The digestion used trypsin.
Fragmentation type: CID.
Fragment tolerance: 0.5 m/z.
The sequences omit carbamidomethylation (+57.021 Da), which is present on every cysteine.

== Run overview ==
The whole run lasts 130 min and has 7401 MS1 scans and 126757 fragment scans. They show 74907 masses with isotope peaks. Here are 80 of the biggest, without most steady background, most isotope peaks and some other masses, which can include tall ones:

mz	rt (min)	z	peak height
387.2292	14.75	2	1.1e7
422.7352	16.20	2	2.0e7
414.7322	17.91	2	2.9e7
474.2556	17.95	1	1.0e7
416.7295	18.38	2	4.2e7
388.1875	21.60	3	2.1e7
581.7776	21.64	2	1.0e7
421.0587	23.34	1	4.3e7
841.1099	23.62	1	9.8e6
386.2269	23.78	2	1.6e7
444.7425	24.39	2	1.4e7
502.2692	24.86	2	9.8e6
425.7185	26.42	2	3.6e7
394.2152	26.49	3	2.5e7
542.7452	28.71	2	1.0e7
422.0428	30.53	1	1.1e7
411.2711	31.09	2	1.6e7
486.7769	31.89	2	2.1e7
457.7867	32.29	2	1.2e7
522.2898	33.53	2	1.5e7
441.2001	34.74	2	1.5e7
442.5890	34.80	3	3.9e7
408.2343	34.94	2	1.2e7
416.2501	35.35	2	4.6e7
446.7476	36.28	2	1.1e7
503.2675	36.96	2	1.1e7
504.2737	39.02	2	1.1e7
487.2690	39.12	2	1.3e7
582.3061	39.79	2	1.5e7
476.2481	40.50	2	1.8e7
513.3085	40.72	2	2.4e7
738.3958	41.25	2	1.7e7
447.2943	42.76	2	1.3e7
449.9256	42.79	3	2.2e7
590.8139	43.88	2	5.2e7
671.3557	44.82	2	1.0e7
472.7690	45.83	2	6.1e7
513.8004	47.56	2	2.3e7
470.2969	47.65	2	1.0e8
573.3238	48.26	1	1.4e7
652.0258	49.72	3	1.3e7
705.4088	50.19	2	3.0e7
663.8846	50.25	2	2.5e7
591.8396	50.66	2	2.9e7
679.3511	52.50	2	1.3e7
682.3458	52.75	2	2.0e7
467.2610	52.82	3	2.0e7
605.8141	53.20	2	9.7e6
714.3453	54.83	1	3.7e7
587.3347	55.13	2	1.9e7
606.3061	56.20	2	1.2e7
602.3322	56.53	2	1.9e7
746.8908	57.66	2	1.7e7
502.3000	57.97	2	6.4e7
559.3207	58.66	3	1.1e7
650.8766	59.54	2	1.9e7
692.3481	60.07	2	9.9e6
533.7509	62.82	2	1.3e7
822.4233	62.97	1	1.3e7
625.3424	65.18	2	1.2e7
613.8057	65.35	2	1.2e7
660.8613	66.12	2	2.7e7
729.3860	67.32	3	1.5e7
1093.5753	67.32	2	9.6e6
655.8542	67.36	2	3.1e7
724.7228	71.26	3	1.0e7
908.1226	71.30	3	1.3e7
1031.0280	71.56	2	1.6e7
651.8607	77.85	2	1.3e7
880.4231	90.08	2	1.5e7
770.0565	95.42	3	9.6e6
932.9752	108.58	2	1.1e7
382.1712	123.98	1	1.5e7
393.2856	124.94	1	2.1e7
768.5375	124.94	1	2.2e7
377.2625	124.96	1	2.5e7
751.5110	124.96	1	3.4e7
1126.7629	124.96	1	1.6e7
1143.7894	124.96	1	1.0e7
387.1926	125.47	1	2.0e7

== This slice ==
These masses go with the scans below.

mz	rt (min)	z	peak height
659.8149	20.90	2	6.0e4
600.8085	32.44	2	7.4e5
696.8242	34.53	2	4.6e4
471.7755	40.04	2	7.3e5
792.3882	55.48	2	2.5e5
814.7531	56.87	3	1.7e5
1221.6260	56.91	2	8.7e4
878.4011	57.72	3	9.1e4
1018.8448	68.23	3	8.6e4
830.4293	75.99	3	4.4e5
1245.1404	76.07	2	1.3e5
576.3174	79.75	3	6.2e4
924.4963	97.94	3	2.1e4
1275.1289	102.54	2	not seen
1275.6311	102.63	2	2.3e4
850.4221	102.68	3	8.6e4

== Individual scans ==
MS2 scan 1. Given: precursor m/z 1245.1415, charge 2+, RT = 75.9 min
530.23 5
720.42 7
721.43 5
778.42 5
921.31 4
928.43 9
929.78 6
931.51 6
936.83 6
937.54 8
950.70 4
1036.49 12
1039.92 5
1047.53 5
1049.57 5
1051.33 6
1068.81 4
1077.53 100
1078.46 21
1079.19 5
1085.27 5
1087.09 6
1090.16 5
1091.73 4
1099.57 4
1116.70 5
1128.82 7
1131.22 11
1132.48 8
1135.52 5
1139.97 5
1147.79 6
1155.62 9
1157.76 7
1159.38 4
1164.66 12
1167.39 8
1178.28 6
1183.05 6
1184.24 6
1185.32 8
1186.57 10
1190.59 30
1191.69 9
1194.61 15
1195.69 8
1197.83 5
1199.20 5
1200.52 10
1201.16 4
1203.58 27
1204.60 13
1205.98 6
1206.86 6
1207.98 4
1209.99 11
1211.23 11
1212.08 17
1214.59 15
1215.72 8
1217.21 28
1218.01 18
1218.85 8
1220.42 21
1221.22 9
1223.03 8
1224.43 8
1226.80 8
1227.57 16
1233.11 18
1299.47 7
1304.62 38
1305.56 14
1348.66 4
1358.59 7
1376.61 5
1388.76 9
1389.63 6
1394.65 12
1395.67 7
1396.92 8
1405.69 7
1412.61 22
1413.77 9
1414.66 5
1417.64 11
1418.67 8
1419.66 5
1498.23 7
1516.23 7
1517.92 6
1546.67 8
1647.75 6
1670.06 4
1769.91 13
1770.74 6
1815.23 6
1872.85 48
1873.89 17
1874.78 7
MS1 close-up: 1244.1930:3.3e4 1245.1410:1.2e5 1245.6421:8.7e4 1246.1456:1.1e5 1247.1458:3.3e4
What it could be:
* VELSSTPQTEINLPFITADASGAK (0.90)
Assignments: [(530.23, "y6-H2O"), (720.42, "y8"), (1077.53, "y11"), (1078.46, "y11 iso1"), (1131.22, "y22++"), (1186.57, "y23-H2O++"), (1190.59, "y12"), (1191.69, "y12 iso1"), (1299.47, "b12"), (1304.62, "y13"), (1305.56, "y13 iso1"), (1394.65, "b13-H2O"), (1412.61, "b13"), (1413.77, "b13 iso1"), (1417.64, "y14"), (1418.67, "y14 iso1"), (1546.67, "y15"), (1647.75, "y16"), (1769.91, "b16"), (1770.74, "b16 iso1"), (1872.85, "y18"), (1873.89, "y18 iso1")]

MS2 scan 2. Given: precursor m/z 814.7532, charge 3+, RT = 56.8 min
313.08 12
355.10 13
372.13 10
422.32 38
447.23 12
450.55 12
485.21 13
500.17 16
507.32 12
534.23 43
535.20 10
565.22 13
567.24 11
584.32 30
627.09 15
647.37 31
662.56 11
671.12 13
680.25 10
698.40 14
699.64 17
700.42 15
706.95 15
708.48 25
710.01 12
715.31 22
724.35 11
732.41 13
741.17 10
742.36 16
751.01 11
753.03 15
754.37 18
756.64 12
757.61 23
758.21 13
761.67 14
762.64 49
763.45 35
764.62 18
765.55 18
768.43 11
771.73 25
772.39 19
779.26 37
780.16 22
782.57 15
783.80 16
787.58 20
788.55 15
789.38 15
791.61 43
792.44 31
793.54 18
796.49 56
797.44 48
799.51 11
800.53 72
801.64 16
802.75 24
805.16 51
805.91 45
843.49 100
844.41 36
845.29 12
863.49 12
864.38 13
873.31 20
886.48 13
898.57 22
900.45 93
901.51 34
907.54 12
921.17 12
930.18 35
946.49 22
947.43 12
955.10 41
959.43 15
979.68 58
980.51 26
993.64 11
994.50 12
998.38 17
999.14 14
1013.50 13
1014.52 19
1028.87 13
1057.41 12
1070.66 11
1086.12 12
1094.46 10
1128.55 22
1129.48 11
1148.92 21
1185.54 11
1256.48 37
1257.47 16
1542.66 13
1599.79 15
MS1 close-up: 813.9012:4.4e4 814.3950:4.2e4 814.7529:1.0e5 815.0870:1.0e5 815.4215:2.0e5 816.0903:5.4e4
What it could be:
* ASNLVVNSGTANDADLGPVISTQAK (0.99)
Assignments: [(422.32, "y8++"), (447.23, "y4"), (485.21, "b5"), (507.32, "y10++"), (534.23, "y5"), (535.20, "y5 iso1"), (584.32, "b6"), (647.37, "y6"), (698.40, "b7"), (715.31, "b15++ or y14++"), (791.61, "b17-H2O++"), (800.53, "b17++"), (843.49, "y8"), (844.41, "y8 iso1"), (898.57, "b19++"), (900.45, "y9"), (901.51, "y9 iso1"), (930.18, "y19++"), (955.10, "b20++"), (979.68, "y20++"), (1013.50, "y10"), (1014.52, "b11"), (1128.55, "b12 or y11"), (1542.66, "b16"), (1599.79, "b17")]

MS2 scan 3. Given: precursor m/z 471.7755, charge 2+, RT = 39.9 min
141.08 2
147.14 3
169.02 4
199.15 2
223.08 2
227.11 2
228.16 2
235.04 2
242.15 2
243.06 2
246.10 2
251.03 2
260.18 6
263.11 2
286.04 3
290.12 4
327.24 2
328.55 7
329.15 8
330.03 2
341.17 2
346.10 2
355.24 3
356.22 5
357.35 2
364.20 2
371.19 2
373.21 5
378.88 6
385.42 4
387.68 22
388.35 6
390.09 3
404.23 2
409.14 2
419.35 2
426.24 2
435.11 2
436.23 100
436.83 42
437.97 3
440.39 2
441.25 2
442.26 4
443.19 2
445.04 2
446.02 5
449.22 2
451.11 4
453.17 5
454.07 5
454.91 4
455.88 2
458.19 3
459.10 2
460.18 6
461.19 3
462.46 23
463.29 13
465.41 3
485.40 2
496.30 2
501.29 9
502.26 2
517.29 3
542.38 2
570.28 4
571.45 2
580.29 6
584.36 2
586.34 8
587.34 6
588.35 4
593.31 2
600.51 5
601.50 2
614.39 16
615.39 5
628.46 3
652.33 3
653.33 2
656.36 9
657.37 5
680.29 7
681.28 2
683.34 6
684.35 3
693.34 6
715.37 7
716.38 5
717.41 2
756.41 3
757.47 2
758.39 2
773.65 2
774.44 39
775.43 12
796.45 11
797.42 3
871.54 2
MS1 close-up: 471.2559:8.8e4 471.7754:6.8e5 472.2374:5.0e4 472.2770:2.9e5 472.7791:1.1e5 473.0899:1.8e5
What it could be:
* APCIQIIK (0.99)
Assignments: [(141.08, "a2"), (147.14, "y1"), (169.02, "b2"), (242.15, "y2-H2O"), (260.18, "y2"), (329.15, "b3"), (355.24, "y3-H2O"), (356.22, "y3-NH3"), (357.35, "y3-NH3 iso1"), (373.21, "y3"), (387.68, "y6++"), (436.23, "y7++"), (442.26, "b4"), (501.29, "y4"), (502.26, "y4 iso1"), (570.28, "b5"), (571.45, "b5 iso1"), (614.39, "y5"), (615.39, "y5 iso1"), (683.34, "b6"), (684.35, "b6 iso1"), (774.44, "y6"), (775.43, "y6 iso1"), (796.45, "b7"), (797.42, "b7 iso1")]

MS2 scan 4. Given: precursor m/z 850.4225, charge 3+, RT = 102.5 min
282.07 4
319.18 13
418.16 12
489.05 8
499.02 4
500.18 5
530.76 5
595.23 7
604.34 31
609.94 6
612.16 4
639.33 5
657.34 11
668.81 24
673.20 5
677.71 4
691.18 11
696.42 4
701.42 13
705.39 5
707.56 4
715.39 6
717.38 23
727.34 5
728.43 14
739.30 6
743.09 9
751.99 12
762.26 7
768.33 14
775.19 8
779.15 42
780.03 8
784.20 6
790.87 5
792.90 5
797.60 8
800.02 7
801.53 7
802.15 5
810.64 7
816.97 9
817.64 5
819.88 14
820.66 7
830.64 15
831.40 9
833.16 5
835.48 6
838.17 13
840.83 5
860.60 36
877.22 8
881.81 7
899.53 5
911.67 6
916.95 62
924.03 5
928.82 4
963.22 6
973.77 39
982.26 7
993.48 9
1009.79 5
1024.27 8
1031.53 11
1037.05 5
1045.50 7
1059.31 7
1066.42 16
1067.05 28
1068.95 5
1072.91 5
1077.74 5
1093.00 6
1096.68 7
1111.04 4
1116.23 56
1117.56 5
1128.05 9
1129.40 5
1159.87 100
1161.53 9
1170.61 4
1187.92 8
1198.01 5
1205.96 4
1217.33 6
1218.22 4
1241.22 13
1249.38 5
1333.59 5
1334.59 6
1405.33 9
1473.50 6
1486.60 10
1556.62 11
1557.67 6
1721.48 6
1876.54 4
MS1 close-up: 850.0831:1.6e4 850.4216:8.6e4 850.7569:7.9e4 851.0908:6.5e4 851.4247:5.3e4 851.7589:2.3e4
What it could be:
* AAGEIGSAAPEEASLMAYLIDAVSGR (0.99)
Assignments: [(319.18, "y3"), (418.16, "y4"), (489.05, "y5"), (604.34, "y6"), (639.33, "b8-H2O"), (657.34, "b8"), (668.81, "b15-H2O++"), (717.38, "y7"), (728.43, "b9"), (779.15, "b17++"), (830.64, "y8"), (860.60, "b18++"), (911.67, "y17++"), (916.95, "b19++"), (973.77, "b20++"), (993.48, "y9"), (1066.42, "b22++"), (1111.04, "y22++"), (1116.23, "b23++"), (1159.87, "b24++"), (1187.92, "b25++"), (1556.62, "b17"), (1557.67, "b17 iso1")]

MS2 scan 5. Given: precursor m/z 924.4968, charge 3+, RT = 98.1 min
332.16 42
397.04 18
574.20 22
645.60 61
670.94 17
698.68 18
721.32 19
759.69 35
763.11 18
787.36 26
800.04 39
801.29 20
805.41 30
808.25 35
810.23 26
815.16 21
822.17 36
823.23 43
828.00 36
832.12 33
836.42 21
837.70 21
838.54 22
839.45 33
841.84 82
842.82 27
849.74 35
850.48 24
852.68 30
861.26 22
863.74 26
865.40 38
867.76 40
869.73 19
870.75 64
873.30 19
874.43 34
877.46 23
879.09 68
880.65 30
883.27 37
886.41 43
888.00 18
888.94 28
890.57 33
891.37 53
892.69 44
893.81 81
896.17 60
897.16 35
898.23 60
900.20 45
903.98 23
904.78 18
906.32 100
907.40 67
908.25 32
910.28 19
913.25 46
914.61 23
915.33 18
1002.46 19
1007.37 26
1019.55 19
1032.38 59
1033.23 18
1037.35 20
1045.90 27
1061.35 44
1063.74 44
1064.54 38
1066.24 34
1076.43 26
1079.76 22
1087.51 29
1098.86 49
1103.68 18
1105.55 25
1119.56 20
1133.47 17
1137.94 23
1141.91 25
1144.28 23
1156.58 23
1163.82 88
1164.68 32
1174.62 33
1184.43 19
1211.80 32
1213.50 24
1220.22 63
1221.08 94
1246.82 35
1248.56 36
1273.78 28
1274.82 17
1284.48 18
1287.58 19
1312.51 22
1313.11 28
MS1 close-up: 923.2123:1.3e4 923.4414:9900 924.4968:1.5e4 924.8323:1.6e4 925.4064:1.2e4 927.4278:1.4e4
What it could be:
* HVIYGATEILNGVEFIQQLAELGQK at M+1 (0.99)
Assignments: [(332.16, "y3"), (574.20, "y5"), (837.70, "y15++"), (879.09, "b16++"), (886.41, "y8"), (893.81, "y16++"), (1007.37, "b18++"), (1063.74, "b19++"), (1163.82, "b21++"), (1220.22, "b22++"), (1248.56, "b23++"), (1313.11, "b24++")]

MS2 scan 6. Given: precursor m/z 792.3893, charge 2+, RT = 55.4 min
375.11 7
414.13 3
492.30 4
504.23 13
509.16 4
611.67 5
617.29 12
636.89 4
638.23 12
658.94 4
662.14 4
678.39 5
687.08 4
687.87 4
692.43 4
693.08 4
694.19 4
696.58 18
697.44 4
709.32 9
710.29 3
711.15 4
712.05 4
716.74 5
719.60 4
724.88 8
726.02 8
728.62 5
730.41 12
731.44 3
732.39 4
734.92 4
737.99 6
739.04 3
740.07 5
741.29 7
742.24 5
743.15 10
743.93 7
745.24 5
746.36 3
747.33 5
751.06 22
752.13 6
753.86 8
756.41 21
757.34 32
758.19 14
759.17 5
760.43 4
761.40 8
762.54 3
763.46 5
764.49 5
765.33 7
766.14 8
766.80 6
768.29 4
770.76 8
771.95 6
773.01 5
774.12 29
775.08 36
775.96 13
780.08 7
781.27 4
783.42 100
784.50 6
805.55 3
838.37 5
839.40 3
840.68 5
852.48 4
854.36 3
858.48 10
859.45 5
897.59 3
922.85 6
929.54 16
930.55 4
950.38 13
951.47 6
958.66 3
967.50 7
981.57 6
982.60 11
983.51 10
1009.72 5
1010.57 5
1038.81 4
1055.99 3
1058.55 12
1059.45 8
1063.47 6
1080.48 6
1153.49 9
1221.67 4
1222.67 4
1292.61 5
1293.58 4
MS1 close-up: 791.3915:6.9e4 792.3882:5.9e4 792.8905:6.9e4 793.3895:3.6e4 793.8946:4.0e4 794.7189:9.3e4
What it could be:
* QYAYEAQLLEAER (0.99)
Assignments: [(375.11, "y3"), (504.23, "y4"), (509.16, "b4-NH3"), (617.29, "y5"), (638.23, "b5-NH3"), (709.32, "b6-NH3"), (710.29, "b6-NH3 iso1"), (730.41, "y6"), (731.44, "y6 iso1"), (783.42, "p-H2O++"), (854.36, "b7"), (858.48, "y7"), (859.45, "y7 iso1"), (929.54, "y8"), (930.55, "y8 iso1"), (950.38, "b8-NH3"), (951.47, "b8-NH3 iso1"), (967.50, "b8"), (1058.55, "y9"), (1059.45, "y9 iso1"), (1063.47, "b9-NH3"), (1080.48, "b9"), (1221.67, "y10"), (1222.67, "y10 iso1"), (1292.61, "y11"), (1293.58, "y11 iso1")]

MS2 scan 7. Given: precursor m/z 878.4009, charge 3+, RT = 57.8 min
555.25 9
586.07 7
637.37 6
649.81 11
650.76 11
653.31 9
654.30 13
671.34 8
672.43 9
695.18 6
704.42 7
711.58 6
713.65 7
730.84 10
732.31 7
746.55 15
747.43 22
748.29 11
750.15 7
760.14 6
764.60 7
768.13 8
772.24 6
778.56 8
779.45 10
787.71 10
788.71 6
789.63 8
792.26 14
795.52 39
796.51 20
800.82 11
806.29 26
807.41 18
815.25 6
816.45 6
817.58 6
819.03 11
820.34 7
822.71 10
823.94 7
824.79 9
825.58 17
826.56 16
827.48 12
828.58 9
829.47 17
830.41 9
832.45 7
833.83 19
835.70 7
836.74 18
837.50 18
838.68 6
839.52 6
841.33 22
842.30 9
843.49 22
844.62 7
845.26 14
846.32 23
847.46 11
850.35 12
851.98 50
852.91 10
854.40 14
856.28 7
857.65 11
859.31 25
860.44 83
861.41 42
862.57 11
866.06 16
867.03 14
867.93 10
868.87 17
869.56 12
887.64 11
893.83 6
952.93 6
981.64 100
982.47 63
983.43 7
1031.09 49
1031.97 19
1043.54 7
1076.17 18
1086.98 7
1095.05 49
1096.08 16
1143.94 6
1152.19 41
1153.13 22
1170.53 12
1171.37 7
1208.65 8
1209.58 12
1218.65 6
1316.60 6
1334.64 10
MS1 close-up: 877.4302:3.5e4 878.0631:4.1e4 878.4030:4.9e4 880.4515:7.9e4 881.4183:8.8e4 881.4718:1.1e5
What it could be:
* DTLNQVGMAIYQKPMDNNCYEK at M+1 (0.99)
Assignments: [(555.25, "b5-NH3"), (653.31, "b6-H2O"), (654.30, "b6-NH3"), (671.34, "b6"), (795.52, "y12++"), (841.33, "b8-H2O"), (842.30, "b8-H2O iso1"), (851.98, "y13++"), (859.31, "b8"), (887.64, "y14++"), (952.93, "y15++"), (981.64, "y16++"), (1031.09, "y17++"), (1043.54, "b10"), (1095.05, "y18++"), (1152.19, "y19++"), (1170.53, "y9"), (1171.37, "y9 iso1"), (1208.65, "y20++"), (1316.60, "b12-H2O"), (1334.64, "b12")]

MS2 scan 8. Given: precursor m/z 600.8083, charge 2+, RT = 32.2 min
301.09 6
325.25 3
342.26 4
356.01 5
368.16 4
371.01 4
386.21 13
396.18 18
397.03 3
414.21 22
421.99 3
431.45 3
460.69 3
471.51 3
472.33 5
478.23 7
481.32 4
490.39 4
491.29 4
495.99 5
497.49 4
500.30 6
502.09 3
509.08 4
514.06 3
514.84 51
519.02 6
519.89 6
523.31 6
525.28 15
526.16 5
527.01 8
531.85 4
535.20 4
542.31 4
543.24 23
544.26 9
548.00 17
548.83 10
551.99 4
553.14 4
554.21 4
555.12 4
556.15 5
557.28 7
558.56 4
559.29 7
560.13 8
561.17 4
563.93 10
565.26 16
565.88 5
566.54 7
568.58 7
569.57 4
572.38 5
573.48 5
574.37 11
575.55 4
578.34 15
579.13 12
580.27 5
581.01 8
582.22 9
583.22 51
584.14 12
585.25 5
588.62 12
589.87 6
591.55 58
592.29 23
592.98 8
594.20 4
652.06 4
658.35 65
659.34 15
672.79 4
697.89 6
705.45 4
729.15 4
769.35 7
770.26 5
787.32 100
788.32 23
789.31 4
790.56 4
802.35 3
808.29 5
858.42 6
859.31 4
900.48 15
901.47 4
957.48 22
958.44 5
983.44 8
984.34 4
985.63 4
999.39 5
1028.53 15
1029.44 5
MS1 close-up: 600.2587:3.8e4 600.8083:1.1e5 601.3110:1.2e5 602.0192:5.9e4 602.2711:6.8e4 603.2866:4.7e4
What it could be:
* ATAGIEPEDVAK (0.99)
Assignments: [(301.09, "b4"), (386.21, "a5"), (396.18, "b5-H2O"), (397.03, "b5-H2O iso1"), (414.21, "b5"), (514.84, "y10++"), (525.28, "b6-H2O"), (526.16, "b6-H2O iso1"), (543.24, "b6"), (565.26, "y11++"), (591.55, "p-H2O++"), (658.35, "y6"), (659.34, "y6 iso1"), (787.32, "y7"), (788.32, "y7 iso1"), (900.48, "y8"), (901.47, "y8 iso1"), (957.48, "y9"), (958.44, "y9 iso1"), (983.44, "b10"), (984.34, "b10 iso1"), (1028.53, "y10"), (1029.44, "y10 iso1")]

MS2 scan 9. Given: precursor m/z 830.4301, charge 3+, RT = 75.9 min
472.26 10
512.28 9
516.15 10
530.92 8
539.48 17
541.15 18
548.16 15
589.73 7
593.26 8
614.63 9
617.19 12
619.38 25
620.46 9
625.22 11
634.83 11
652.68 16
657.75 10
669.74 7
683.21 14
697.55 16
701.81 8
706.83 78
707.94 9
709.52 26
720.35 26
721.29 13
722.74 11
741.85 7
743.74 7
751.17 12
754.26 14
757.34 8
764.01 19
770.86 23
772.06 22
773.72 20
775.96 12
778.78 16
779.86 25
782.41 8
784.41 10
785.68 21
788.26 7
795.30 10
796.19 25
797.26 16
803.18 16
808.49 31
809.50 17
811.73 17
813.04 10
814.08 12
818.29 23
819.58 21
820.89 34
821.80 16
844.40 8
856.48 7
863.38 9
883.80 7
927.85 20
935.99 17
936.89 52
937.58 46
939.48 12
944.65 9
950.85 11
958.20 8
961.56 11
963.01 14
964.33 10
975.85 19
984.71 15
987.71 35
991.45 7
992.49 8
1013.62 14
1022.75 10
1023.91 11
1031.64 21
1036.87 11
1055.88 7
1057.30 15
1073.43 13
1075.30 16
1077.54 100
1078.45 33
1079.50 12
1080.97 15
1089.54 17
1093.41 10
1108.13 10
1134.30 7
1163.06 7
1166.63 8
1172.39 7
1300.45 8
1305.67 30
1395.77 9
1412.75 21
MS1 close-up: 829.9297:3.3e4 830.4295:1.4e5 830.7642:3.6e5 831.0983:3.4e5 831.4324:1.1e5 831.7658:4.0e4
Same neutral mass as scan 1, at another charge and at about the same time. Shared peaks include that scan's b13, y8 and y11.
What it could be:
* VELSSTPQTEINLPFITADASGAK (0.90)
Assignments: [(516.15, "b5"), (548.16, "y6"), (617.19, "b6"), (619.38, "y7"), (620.46, "y7 iso1"), (706.83, "b13++"), (709.52, "y14++"), (720.35, "y8"), (721.29, "y8 iso1"), (935.99, "b17++"), (936.89, "y18++"), (987.71, "y19++"), (1077.54, "y11"), (1078.45, "y11 iso1"), (1108.13, "b21++"), (1163.06, "b23-H2O++"), (1172.39, "b23++"), (1412.75, "b13")]

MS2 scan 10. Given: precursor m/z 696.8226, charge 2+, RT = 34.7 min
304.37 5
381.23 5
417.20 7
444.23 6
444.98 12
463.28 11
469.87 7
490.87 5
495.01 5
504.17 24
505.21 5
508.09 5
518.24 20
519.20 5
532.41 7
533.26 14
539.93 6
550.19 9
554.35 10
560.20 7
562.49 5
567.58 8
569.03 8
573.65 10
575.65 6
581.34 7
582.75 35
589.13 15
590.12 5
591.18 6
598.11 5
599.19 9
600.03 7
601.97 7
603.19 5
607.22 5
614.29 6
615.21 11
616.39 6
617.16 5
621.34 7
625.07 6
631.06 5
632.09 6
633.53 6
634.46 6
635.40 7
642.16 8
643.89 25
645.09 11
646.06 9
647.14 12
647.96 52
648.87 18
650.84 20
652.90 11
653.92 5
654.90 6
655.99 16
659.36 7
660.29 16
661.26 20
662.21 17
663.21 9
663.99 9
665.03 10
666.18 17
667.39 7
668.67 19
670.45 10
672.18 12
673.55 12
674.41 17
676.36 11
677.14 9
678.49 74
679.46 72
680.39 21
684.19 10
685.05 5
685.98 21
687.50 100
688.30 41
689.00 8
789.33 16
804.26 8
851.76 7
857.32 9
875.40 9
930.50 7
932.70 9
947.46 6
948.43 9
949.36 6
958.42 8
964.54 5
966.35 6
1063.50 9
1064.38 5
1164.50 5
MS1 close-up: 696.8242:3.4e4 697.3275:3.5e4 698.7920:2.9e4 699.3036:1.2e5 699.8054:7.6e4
What it could be:
* LDTGGCEAATIER (0.99)
Assignments: [(417.20, "y3"), (444.23, "b5"), (518.24, "y4"), (519.20, "y4 iso1"), (582.75, "y11++"), (589.13, "y5"), (590.12, "y5 iso1"), (660.29, "y6"), (687.50, "p-H2O++"), (789.33, "y7"), (804.26, "b8"), (857.32, "b9-H2O"), (875.40, "b9"), (958.42, "b10-H2O"), (1063.50, "y10"), (1064.38, "y10 iso1"), (1164.50, "y11")]

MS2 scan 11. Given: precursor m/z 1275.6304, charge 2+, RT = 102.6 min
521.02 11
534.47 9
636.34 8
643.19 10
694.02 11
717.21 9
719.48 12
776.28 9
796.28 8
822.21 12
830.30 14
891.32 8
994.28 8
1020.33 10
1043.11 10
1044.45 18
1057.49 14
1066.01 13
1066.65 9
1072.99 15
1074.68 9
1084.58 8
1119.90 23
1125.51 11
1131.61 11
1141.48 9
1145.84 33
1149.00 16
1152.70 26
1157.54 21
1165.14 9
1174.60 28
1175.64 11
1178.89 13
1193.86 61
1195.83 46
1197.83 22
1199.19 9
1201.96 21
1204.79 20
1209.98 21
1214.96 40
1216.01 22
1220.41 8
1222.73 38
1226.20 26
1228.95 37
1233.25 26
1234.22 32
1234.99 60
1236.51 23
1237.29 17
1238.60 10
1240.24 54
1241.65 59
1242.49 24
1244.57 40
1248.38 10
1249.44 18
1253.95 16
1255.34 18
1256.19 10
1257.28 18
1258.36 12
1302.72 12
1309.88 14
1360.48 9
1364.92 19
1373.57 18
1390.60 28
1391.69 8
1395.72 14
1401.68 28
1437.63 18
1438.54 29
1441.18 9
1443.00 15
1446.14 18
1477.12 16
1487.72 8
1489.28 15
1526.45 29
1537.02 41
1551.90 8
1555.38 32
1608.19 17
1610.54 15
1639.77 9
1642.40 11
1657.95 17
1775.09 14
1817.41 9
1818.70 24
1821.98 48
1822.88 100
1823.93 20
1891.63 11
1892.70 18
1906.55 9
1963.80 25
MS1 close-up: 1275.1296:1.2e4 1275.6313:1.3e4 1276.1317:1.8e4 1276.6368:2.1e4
What it could be:
* AAGEIGSAAPEEASLMAYLIDAVSGR at M+1 (0.45)
Assignments: [(717.21, "y7"), (830.30, "y8"), (1195.83, "y11"), (1241.65, "b14"), (1242.49, "b14 iso1"), (1395.72, "y13"), (1821.98, "y17")]

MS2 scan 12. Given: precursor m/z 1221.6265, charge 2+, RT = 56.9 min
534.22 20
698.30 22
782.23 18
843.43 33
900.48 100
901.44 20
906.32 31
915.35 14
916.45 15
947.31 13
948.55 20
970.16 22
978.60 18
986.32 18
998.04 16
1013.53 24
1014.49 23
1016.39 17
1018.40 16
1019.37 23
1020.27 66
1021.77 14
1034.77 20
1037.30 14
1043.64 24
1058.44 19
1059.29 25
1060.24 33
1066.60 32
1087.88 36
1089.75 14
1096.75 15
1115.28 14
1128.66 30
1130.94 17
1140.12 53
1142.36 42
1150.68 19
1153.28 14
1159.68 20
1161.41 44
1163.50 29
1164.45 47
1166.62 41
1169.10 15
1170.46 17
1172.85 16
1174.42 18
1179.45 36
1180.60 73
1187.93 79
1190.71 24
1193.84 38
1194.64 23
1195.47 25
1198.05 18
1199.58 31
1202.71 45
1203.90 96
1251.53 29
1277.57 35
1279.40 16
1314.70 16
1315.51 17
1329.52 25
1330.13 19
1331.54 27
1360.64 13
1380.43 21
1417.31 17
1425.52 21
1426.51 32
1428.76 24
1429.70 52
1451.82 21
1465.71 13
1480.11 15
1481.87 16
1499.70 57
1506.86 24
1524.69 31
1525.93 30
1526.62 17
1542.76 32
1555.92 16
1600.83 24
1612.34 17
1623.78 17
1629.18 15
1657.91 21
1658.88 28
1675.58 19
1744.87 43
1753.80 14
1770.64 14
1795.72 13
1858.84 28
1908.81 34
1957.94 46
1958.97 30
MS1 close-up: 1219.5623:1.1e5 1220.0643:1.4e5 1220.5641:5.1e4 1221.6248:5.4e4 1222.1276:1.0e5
Same neutral mass as scan 2, at another charge and at about the same time. Shared peaks include scan 2's b7, b11, b16, y5, y8, y9 and y10.
What it could be:
* ASNLVVNSGTANDADLGPVISTQAK (0.99)
Assignments: [(534.22, "y5"), (698.30, "b7"), (843.43, "y8"), (900.48, "y9"), (901.44, "y9 iso1"), (1013.53, "y10"), (1014.49, "b11"), (1128.66, "y11"), (1199.58, "y12"), (1314.70, "y13"), (1428.76, "y14"), (1429.70, "b15"), (1499.70, "y15"), (1524.69, "b16-H2O"), (1542.76, "b16"), (1600.83, "y16"), (1657.91, "y17"), (1744.87, "y18"), (1795.72, "b19"), (1858.84, "y19"), (1908.81, "b20"), (1957.94, "y20"), (1958.97, "y20 iso1")]

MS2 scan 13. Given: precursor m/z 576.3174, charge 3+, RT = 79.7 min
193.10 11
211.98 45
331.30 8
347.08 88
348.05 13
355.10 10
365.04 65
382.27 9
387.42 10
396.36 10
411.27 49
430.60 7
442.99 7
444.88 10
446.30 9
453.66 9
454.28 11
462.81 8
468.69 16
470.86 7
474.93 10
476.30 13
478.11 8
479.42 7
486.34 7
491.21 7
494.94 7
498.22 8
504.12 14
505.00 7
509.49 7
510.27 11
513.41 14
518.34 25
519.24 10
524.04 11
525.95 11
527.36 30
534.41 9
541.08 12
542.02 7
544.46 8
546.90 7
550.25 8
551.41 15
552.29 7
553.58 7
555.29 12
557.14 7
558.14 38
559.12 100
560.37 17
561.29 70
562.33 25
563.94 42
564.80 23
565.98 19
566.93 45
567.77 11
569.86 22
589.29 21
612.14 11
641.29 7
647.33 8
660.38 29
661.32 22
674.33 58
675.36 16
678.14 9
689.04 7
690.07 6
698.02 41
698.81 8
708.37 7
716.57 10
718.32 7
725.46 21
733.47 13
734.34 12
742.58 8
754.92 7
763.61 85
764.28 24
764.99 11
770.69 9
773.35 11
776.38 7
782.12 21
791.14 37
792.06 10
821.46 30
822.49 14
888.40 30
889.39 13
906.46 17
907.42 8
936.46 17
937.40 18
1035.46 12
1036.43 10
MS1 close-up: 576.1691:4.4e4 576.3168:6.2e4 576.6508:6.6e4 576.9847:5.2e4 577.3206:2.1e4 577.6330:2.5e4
What it could be:
* EAGHVIALDFIDSVIK (0.99)
Assignments: [(396.36, "b8++"), (411.27, "y7++"), (446.30, "y4"), (453.66, "b9++"), (468.69, "y8++"), (527.36, "b10++"), (561.29, "y5"), (562.33, "y5 iso1"), (589.29, "b6-H2O"), (641.29, "b12++"), (660.38, "b7-H2O"), (674.33, "y6"), (675.36, "y6 iso1"), (754.92, "y14-H2O++"), (763.61, "y14++"), (791.14, "b15++"), (821.46, "y7"), (822.49, "y7 iso1"), (906.46, "b9"), (907.42, "b9 iso1"), (936.46, "y8")]

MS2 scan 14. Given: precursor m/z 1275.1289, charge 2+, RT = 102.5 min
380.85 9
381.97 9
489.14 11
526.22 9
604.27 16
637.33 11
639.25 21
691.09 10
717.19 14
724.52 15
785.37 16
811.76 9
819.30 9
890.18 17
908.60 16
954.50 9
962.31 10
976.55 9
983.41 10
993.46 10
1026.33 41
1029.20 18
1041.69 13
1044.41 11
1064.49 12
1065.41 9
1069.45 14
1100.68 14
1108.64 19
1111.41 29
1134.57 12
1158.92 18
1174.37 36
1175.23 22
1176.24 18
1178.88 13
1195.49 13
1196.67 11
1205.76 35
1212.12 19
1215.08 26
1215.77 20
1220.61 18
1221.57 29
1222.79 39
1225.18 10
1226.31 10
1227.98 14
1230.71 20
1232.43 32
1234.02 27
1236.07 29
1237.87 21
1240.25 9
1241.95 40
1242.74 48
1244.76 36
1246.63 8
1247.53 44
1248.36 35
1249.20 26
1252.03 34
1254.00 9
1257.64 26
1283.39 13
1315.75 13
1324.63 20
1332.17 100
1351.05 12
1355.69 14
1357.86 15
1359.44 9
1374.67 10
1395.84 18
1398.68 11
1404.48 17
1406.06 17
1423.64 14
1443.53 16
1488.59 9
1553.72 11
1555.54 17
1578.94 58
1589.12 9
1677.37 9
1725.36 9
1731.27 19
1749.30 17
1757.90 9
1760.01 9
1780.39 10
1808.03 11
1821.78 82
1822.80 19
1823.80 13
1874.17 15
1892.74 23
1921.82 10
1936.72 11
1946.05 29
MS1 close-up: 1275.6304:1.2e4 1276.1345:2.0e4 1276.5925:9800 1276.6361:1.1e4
Same neutral mass as scan 4, at another charge and at about the same time. Recurring here: that scan's y5, y6, y7 and y9.
What it could be:
* AAGEIGSAAPEEASLMAYLIDAVSGR (0.99)
Assignments: [(489.14, "y5"), (604.27, "y6"), (639.25, "b8-H2O"), (717.19, "y7"), (954.50, "b11"), (976.55, "y9-NH3"), (993.46, "y9"), (1026.33, "y20++"), (1064.49, "y10"), (1195.49, "y11"), (1196.67, "y11 iso1"), (1395.84, "y13"), (1821.78, "y17"), (1822.80, "y17 iso1"), (1892.74, "y18"), (1946.05, "b20 or y19-H2O")]

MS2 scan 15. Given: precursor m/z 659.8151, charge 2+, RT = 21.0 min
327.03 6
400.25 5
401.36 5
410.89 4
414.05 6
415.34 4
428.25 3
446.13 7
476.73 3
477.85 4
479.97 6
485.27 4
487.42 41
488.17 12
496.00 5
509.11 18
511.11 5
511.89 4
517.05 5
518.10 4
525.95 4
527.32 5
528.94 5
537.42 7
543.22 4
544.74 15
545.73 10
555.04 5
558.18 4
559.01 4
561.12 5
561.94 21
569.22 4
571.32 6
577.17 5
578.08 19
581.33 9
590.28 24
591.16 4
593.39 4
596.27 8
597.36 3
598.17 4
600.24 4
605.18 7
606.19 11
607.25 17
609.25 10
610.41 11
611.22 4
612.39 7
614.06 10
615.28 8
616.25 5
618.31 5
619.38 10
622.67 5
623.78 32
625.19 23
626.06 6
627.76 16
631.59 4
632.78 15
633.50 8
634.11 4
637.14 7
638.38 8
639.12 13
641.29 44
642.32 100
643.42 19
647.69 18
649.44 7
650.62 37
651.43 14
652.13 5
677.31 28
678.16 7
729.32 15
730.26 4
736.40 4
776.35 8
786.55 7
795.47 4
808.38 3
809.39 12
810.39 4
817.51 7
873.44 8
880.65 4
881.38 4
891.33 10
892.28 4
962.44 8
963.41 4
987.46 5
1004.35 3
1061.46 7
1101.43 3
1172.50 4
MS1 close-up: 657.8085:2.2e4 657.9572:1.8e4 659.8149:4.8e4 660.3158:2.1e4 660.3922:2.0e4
What it could be:
* GAEVADVSGSGGNAK (0.99)
Assignments: [(400.25, "a5"), (543.22, "b6"), (590.28, "y7"), (591.16, "y7 iso1"), (642.32, "b7"), (643.42, "b7 iso1"), (650.62, "p-H2O++"), (677.31, "y8"), (678.16, "y8 iso1"), (729.32, "b8"), (730.26, "b8 iso1"), (776.35, "y9"), (873.44, "b10 or y10-H2O"), (891.33, "y10"), (892.28, "y10 iso1"), (962.44, "y11"), (963.41, "y11 iso1"), (987.46, "b12"), (1061.46, "y12"), (1101.43, "b13")]

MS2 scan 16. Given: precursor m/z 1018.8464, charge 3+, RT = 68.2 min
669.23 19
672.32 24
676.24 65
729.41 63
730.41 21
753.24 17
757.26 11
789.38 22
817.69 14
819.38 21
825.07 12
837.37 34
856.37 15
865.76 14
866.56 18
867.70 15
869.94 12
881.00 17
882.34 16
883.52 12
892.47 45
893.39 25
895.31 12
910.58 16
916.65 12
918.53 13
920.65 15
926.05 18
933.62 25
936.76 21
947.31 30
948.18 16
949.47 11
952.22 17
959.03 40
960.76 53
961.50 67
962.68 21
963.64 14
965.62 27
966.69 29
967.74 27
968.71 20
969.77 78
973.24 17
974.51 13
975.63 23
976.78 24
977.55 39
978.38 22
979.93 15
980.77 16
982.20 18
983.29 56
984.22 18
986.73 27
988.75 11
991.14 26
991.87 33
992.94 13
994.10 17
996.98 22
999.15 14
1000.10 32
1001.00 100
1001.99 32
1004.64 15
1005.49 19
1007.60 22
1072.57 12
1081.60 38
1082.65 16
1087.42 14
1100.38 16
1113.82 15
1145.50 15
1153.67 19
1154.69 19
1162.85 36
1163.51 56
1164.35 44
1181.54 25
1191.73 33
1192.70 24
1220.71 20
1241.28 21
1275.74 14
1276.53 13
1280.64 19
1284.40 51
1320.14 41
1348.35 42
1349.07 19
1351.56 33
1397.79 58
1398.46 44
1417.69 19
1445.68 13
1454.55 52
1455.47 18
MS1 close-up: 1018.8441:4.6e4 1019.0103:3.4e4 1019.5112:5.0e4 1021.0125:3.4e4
What it could be:
* VAANMPQHQACLDVVEEGVLYGGQAGVLK at M+1 (0.99)
Assignments: [(672.32, "y7"), (729.41, "y8"), (730.41, "y8 iso1"), (882.34, "b16++"), (892.47, "y9"), (893.39, "y9 iso1"), (975.63, "b18++"), (977.55, "b9"), (978.38, "b9 iso1"), (1005.49, "y10"), (1081.60, "b20++"), (1163.51, "b21++"), (1191.73, "b22++"), (1284.40, "y24++ or b24++"), (1348.35, "b26++"), (1397.79, "b27++"), (1454.55, "b28++")]

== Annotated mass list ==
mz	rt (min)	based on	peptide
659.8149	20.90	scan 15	GAEVADVSGSGGNAK
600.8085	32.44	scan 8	ATAGIEPEDVAK
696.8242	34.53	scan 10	LDTGGCEAATIER
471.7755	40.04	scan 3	APCIQIIK
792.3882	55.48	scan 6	QYAYEAQLLEAER
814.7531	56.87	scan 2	ASNLVVNSGTANDADLGPVISTQAK
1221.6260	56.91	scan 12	ASNLVVNSGTANDADLGPVISTQAK
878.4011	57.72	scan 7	DTLNQVGMAIYQKPMDNNCYEK at M+1
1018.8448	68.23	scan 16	VAANMPQHQACLDVVEEGVLYGGQAGVLK at M+1
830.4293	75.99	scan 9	VELSSTPQTEINLPFITADASGAK
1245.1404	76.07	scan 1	VELSSTPQTEINLPFITADASGAK
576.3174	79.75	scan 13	EAGHVIALDFIDSVIK
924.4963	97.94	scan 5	HVIYGATEILNGVEFIQQLAELGQK at M+1
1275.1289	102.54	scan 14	AAGEIGSAAPEEASLMAYLIDAVSGR
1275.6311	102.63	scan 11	AAGEIGSAAPEEASLMAYLIDAVSGR at M+1 (only a guess)
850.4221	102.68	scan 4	AAGEIGSAAPEEASLMAYLIDAVSGR